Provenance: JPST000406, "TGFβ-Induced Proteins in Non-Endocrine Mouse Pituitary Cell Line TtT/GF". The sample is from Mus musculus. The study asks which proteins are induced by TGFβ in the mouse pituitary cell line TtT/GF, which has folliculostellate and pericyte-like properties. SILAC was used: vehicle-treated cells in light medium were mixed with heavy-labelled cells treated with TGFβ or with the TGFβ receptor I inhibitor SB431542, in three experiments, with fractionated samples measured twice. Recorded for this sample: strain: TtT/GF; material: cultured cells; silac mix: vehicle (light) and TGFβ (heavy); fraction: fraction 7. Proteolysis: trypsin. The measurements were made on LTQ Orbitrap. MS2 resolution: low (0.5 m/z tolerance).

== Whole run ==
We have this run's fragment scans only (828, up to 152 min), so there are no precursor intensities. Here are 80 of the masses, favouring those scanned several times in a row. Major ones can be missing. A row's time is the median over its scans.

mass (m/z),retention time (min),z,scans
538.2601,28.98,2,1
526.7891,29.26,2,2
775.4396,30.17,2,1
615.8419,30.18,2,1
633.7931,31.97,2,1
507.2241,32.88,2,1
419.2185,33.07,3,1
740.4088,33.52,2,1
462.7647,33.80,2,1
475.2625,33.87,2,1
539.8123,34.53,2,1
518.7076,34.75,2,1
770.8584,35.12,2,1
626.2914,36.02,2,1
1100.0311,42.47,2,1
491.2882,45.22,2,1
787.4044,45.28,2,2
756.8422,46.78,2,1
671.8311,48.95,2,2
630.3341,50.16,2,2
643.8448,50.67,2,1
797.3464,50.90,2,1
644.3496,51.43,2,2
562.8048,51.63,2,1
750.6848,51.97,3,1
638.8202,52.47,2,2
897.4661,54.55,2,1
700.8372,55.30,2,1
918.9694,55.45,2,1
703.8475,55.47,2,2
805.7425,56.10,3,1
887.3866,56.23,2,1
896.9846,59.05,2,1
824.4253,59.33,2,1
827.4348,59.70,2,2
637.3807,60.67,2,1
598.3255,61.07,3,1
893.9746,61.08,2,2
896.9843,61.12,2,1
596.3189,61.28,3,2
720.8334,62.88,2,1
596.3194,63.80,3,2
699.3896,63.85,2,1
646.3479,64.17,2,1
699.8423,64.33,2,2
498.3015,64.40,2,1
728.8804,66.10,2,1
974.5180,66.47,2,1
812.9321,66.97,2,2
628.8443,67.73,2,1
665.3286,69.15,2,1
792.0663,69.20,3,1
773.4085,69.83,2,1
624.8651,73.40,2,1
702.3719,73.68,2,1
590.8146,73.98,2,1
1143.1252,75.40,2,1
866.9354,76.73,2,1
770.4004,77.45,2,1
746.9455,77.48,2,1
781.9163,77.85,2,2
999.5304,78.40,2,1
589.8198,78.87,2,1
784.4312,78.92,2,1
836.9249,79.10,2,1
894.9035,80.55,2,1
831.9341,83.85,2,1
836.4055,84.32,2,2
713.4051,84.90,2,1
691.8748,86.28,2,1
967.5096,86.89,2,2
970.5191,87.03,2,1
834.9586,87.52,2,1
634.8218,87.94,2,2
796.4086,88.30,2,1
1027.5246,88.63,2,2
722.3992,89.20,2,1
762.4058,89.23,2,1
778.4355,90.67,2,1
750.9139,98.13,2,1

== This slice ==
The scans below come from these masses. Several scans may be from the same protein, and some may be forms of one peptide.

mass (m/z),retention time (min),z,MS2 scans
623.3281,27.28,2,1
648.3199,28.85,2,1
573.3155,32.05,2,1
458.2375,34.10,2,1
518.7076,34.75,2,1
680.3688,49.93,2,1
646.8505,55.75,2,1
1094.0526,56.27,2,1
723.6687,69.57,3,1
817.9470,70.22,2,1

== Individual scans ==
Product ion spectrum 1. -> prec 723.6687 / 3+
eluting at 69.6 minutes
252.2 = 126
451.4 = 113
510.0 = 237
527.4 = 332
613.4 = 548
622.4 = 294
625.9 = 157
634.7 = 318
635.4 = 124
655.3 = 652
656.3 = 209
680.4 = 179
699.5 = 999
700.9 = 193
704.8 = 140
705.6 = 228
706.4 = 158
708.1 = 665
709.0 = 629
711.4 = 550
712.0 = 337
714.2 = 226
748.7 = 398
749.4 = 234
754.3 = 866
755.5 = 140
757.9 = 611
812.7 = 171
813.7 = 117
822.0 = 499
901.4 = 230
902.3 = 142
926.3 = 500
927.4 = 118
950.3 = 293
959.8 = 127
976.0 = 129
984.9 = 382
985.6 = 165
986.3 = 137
What each peak is: y2 +AR[Label:13C(6)] = 252.2, y4 +C[Carbamidomethyl]D = 527.4, y5 +Q = 655.3, y6 +V = 754.3, y7 +F = 901.4, y7(2+) = 451.4, y11(2+) = 622.4, y18(3+) = 704.8, b8 = 926.3, b12(2+) = 634.7, b13(2+) +F = 708.1, b14(2+) +V = 757.9, b15(2+) +Q = 822.0, b17(2+) +C[Carbamidomethyl]D = 959.8, b12-H2O(2+) = 625.9, b13-H2O(2+) = 699.5, y5 iso1 = 656.3, y6 iso1 = 755.5, y7 iso1 = 902.3, b8 iso1 = 927.4
Candidate sequences:
1. GPQLFHMDPSGTFVQC[Carbamidomethyl]DAR[Label:13C(6)] (prob. 99%)
Source protein: Proteasome subunit alpha type-5 (Psma5, Q9Z2U1)

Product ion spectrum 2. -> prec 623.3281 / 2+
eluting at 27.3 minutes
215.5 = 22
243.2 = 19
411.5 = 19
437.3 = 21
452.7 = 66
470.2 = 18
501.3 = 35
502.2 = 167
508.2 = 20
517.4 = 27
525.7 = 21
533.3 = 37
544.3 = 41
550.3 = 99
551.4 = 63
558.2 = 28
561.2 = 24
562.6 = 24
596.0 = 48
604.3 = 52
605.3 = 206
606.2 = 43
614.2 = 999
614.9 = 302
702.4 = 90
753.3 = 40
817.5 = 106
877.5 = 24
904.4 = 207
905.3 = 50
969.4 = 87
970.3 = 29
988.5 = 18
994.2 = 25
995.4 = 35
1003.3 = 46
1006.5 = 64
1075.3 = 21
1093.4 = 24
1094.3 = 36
What each peak is: y4 = 517.4, y6 +AN = 702.4, y7 +D = 817.5, y8 +S = 904.4, y8(2+) = 452.7, y9 +V = 1003.3, y9(2+) = 502.2, b2 +EL = 243.2, b5 +VSD = 544.3, b9 = 994.2, b10 +V = 1093.4, y10-H2O(2+) or y10-NH3(2+) = 550.3, parent-H2O(2+) = 614.2, y8 iso1 = 905.3
Candidate sequences:
1. ELVSDANQHVK[Label:13C(6)] (prob. 99%)
Source protein: Serine/threonine-protein phosphatase 2A 65 kDa regulatory subunit A alpha isoform (Ppp2r1a, Q76MZ3)

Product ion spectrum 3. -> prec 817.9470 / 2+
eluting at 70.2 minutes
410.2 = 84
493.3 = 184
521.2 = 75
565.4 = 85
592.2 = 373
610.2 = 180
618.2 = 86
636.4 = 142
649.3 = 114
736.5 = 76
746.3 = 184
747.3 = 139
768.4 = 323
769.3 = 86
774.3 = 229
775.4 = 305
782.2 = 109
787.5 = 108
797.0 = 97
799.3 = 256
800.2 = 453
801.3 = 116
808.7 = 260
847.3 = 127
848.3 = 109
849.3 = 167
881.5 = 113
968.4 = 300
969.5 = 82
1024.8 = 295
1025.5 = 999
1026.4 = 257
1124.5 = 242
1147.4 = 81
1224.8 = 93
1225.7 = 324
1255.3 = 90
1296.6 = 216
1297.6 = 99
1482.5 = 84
What each peak is: y4 = 493.3, y6 +C[Carbamidomethyl]D = 768.4, y7 +I = 881.5, y8 +S = 968.4, y9 +G = 1025.5, y11 +TV = 1225.7, y12 +A = 1296.6, b5 = 410.2, b7 +TV = 610.2, b15 = 1482.5, b7-H2O = 592.2, b8-H2O = 649.3, b9-H2O = 736.5, y10 or b12-H2O = 1124.5, parent-H2O(2+) = 808.7, y6 iso1 = 769.3, y8 iso1 = 969.5, y9 iso1 = 1026.4, y12 iso1 = 1297.6
Candidate sequences:
1. APAVATVGSIC[Carbamidomethyl]DLNLK[Label:13C(6)] (prob. 99%)
Source protein: Filamin-B (Flnb, Q80X90)

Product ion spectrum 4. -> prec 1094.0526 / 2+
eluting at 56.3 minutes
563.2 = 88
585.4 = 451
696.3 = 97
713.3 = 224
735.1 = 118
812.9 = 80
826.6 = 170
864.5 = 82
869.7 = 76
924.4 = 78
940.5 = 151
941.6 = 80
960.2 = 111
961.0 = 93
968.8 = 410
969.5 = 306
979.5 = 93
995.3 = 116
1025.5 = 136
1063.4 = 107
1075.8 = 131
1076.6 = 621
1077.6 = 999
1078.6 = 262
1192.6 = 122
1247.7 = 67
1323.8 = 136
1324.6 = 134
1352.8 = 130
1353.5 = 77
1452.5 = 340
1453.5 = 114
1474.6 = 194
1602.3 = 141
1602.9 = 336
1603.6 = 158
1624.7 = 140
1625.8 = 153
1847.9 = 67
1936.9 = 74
What each peak is: y5 = 585.4, y6 +Q = 713.3, y7 +I = 826.6, y8 +N = 940.5, y9 +H = 1077.6, y10 +D = 1192.6, y11 +M = 1323.8, y12 +E = 1452.5, y14 +GD = 1624.7, y14(2+) = 812.9, y15(2+) +I = 869.7, y17 +AQ = 1936.9, y17(2+) = 968.8, y18(2+) +L = 1025.5, b5 = 563.2, b7 +GD = 735.1, b8 +E = 864.5, b9 +M = 995.3, b11 +DH = 1247.7, b13 +NI = 1474.6, b14 +Q = 1602.9, y6-NH3 = 696.3, y16-H2O = 1847.9, y16-H2O(2+) = 924.4, y17-H2O(2+) = 960.2, y8 iso1 = 941.6, y9 iso1 = 1078.6, y12 iso1 = 1453.5, y14 iso1 = 1625.8
Candidate sequences:
1. HLAQIGDEMDHNIQPTLVR (prob. 99%)
Source protein: BH3-interacting domain death agonist (Bid, P70444)

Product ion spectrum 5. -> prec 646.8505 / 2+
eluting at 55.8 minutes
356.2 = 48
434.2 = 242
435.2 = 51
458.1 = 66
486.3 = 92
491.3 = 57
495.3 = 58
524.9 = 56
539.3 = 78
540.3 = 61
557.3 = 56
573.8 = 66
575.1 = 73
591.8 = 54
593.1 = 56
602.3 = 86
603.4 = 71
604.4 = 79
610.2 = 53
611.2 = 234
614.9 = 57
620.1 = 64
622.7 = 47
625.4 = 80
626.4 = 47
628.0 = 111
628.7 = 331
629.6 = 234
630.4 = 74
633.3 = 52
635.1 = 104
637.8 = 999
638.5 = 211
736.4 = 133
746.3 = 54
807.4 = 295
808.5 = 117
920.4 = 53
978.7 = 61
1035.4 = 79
What each peak is: y5 = 495.3, y7 +IQ = 736.4, y8 +A = 807.4, y10 +DI = 1035.4, b4 = 486.3, b5 +A = 557.3, b5-H2O = 539.3, a4 = 458.1, parent-H2O(2+) = 637.8, y8 iso1 = 808.5
Candidate sequences:
1. C[Carbamidomethyl]PDIAIQLAGTK[Label:13C(6)] (prob. 80%)
Source protein: Glutathione synthetase (Gss, P51855), if the peptide is right

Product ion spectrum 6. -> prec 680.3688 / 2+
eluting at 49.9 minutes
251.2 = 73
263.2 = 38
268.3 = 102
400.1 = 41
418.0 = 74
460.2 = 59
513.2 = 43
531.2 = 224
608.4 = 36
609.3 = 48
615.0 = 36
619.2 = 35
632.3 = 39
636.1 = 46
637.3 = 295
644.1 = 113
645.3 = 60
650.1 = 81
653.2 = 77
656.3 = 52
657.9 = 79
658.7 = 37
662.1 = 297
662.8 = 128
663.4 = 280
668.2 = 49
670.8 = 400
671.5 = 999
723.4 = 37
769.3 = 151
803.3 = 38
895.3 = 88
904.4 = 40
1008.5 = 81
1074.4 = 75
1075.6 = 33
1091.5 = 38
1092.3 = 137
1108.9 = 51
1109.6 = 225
What each peak is: y2 +SR[Label:13C(6)] = 268.3, y8 = 895.3, y9 +L = 1008.5, y10 +T = 1109.6, b6 = 637.3, y10-H2O = 1091.5, b6-H2O = 619.2, b10-NH3 = 1075.6, parent-H2O(2+) = 671.5
Candidate sequences:
1. LHTLGDNLLDSR[Label:13C(6)] (prob. 99%)
Source protein: Laminin subunit beta-1 (Lamb1, P02469)

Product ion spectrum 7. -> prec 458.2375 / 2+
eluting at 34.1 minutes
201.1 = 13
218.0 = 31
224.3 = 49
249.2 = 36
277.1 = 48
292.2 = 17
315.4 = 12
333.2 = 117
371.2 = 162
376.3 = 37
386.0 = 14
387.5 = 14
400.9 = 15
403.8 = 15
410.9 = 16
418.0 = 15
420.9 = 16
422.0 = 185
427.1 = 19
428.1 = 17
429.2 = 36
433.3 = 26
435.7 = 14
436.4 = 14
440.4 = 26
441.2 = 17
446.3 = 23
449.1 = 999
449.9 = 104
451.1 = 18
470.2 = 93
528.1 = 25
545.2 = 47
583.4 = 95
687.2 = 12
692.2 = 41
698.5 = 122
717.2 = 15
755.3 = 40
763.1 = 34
What each peak is: y2 +AK[Label:13C(6)] = 224.3, y3 +F = 371.2, y4 +V = 470.2, y5 +L = 583.4, y6 +D = 698.5, y7 +G = 755.3, b2 +C[Carbamidomethyl]G = 218.0, b3 +D = 333.2, b4 +L = 446.3, b5 +V = 545.2, b6 +F = 692.2, b7 +A = 763.1, b4-NH3 = 429.2, parent-H2O(2+) = 449.1
Candidate sequences:
1. C[Carbamidomethyl]GDLVFAK[Label:13C(6)] (prob. 99%)
Source protein: Hepatoma-derived growth factor (Hdgf, P51859)

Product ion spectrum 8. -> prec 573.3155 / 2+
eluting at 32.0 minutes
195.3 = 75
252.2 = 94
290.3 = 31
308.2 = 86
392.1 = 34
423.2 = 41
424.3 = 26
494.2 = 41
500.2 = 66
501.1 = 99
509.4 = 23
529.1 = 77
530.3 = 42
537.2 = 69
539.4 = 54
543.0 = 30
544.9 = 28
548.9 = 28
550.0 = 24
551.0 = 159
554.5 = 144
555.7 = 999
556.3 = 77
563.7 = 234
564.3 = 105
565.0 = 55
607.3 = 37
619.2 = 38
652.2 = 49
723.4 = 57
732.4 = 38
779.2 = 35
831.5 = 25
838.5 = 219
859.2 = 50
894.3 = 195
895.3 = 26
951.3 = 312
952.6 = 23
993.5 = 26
What each peak is: y2 +VK[Label:13C(6)] = 252.2, y5 +TAD = 539.4, y7 +AL = 723.4, y8 +D = 838.5, y9 +L = 951.3, y10(2+) +H = 544.9, b3 +GHL = 308.2, b4 +D = 423.2, b5 +A = 494.2, b6 +L = 607.3, b9 +TAD = 894.3, b10 +V = 993.5, b3-H2O = 290.3, parent-H2O(2+) = 564.3, b9 iso1 = 895.3
Candidate sequences:
1. GHLDALTADVK[Label:13C(6)] (prob. 99%)
Source protein: Nuclear pore complex protein Nup107 (Nup107, Q8BH74)

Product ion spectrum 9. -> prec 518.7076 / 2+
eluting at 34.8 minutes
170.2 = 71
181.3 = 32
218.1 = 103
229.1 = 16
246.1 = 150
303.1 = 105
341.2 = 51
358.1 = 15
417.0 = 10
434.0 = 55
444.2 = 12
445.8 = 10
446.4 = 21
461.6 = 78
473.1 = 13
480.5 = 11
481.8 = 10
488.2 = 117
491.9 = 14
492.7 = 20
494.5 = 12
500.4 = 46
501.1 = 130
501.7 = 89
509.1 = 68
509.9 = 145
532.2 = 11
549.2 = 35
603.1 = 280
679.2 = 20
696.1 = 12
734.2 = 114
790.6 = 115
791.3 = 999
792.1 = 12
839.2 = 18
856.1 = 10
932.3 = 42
What each peak is: y1 +R[Label:13C(6)] = 181.3, y2 +C[Carbamidomethyl] = 341.2, y3 +F = 488.2, y4 +D = 603.1, y5 +M = 734.2, y6 +G = 791.3, y7(2+) +M = 461.6, b2 +NM = 246.1, b3 +G = 303.1, b4 +M = 434.0, b5 +D = 549.2, b6-NH3 = 679.2, a2 = 218.1, parent-H2O(2+) = 509.9, y6 iso1 = 792.1
Candidate sequences:
1. NMGMDFC[Carbamidomethyl]R[Label:13C(6)] (prob. 99%)
Source protein: Procollagen-lysine,2-oxoglutarate 5-dioxygenase 2 (Plod2, Q9R0B9)

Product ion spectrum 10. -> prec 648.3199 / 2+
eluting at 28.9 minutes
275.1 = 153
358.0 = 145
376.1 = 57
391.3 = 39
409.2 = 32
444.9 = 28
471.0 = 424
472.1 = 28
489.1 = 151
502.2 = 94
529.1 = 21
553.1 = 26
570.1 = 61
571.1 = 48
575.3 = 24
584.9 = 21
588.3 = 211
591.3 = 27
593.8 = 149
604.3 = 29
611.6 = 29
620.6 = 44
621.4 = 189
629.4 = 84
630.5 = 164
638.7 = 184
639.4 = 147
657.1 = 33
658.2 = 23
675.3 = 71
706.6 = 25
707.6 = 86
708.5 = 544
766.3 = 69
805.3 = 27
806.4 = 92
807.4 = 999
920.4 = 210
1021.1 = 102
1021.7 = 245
What each peak is: y5 = 409.2, y7 +PD = 621.4, y8 +S = 708.5, y9 +V = 807.4, y10 +I = 920.4, y11 +T = 1021.7, y12(2+) +C[Carbamidomethyl] = 591.3, b2 +NC[Carbamidomethyl] = 275.1, b3 +T = 376.1, b4 +I = 489.1, b5 +V = 588.3, b6 +S = 675.3, y5-H2O = 391.3, y7-NH3 = 604.3, b3-H2O = 358.0, b4-H2O = 471.0, b5-H2O = 570.1, parent-H2O(2+) = 639.4
Candidate sequences:
1. NC[Carbamidomethyl]TIVSPDAGGAK[Label:13C(6)] (prob. 99%)
Source protein: Ribose-phosphate pyrophosphokinase 1 (Prps1, Q9D7G0)

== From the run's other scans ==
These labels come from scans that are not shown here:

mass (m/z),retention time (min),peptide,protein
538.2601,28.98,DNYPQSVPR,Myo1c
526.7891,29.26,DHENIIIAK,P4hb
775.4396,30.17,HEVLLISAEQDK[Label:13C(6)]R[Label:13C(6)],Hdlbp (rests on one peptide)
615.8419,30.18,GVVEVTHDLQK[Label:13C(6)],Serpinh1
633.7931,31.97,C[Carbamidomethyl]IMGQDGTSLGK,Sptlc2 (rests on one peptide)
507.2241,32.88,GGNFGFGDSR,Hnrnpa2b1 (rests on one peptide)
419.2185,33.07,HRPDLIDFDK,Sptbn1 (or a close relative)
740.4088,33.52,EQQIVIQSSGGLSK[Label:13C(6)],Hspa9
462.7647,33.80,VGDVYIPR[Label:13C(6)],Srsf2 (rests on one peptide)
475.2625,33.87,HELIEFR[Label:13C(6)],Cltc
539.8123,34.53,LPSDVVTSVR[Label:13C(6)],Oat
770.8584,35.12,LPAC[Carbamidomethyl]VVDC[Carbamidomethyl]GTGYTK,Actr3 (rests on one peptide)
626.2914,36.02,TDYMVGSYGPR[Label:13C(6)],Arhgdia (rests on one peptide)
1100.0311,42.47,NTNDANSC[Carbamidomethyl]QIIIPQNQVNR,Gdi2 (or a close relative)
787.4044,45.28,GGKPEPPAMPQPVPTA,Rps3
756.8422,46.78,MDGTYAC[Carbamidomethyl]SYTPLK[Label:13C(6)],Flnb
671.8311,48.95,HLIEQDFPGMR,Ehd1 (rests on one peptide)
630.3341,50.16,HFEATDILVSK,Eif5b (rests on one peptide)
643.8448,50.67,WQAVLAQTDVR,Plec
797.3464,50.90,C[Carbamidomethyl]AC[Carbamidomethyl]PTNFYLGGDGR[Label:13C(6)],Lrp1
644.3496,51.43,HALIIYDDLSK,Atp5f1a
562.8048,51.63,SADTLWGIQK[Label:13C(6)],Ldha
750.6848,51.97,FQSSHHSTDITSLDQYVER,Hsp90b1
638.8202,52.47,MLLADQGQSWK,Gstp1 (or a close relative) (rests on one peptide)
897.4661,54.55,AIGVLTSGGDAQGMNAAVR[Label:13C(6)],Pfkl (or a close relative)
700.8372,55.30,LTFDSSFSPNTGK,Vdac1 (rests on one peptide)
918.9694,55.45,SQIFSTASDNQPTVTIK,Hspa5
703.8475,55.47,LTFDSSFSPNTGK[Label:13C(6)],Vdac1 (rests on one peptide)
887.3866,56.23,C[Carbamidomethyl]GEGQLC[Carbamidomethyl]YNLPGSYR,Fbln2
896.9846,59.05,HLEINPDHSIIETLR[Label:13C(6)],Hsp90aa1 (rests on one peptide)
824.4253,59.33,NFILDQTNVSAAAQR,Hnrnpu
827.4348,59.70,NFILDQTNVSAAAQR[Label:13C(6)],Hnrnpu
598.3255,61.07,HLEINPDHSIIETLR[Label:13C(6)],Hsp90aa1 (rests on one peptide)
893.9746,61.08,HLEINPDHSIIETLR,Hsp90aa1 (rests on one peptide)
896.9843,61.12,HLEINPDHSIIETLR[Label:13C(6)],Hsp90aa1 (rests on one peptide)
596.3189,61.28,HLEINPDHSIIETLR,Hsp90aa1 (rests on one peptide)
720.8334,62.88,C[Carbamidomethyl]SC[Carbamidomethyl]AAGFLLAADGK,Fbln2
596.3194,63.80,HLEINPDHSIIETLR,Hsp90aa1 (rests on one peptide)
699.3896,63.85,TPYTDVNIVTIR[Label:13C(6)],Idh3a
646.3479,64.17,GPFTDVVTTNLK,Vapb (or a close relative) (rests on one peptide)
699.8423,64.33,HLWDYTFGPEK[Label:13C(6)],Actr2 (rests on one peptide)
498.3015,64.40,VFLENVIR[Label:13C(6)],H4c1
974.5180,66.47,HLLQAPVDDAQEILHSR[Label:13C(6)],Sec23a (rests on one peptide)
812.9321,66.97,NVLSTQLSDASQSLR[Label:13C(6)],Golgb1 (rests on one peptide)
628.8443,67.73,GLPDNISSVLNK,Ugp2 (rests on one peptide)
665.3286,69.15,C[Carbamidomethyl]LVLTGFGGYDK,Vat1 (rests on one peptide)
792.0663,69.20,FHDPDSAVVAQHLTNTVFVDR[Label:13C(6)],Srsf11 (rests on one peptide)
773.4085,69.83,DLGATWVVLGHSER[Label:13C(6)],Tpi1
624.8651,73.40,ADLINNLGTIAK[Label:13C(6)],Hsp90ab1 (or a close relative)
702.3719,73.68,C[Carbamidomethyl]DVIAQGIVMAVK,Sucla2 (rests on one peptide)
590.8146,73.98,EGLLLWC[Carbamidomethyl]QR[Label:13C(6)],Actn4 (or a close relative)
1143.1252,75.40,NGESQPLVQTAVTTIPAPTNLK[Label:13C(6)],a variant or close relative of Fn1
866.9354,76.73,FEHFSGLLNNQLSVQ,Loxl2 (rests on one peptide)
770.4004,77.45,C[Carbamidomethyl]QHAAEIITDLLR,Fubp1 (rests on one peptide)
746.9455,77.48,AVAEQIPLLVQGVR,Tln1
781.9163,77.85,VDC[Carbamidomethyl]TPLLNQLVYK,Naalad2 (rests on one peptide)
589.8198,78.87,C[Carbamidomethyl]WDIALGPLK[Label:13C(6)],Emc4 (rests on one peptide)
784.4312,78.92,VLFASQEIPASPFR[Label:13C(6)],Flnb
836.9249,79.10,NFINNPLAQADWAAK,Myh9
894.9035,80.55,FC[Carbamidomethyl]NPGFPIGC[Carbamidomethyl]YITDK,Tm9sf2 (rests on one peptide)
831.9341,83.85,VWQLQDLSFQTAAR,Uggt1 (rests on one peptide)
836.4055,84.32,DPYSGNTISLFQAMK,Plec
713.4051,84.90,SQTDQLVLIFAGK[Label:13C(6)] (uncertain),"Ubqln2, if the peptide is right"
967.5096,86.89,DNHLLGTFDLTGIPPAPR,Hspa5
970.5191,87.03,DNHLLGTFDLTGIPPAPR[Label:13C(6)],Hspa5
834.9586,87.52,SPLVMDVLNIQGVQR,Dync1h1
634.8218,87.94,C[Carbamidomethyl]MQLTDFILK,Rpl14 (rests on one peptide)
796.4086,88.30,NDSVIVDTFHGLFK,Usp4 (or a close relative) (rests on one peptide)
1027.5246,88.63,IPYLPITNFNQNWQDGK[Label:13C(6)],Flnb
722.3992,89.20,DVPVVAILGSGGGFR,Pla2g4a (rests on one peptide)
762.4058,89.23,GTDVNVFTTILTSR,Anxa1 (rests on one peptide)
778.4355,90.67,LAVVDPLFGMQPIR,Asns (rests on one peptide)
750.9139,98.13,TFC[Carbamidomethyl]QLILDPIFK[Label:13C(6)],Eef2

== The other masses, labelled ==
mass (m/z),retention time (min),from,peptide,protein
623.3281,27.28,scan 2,ELVSDANQHVK[Label:13C(6)],Ppp2r1a
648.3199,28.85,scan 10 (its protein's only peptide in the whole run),NC[Carbamidomethyl]TIVSPDAGGAK[Label:13C(6)],Prps1 (rests on one peptide)
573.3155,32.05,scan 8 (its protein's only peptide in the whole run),GHLDALTADVK[Label:13C(6)],Nup107 (rests on one peptide)
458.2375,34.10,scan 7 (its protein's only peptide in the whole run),C[Carbamidomethyl]GDLVFAK[Label:13C(6)],Hdgf (rests on one peptide)
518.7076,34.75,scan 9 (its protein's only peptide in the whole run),NMGMDFC[Carbamidomethyl]R[Label:13C(6)],Plod2 (rests on one peptide)
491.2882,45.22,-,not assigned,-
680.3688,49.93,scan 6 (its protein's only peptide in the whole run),LHTLGDNLLDSR[Label:13C(6)],Lamb1 (rests on one peptide)
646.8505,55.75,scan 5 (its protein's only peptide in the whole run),C[Carbamidomethyl]PDIAIQLAGTK[Label:13C(6)] (uncertain),"Gss, if the peptide is right (rests on one peptide)"
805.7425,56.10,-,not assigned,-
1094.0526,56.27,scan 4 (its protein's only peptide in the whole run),HLAQIGDEMDHNIQPTLVR,Bid (rests on one peptide)
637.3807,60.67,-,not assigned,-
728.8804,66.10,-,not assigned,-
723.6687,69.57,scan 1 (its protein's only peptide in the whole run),GPQLFHMDPSGTFVQC[Carbamidomethyl]DAR[Label:13C(6)],Psma5 (rests on one peptide)
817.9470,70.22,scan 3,APAVATVGSIC[Carbamidomethyl]DLNLK[Label:13C(6)],Flnb
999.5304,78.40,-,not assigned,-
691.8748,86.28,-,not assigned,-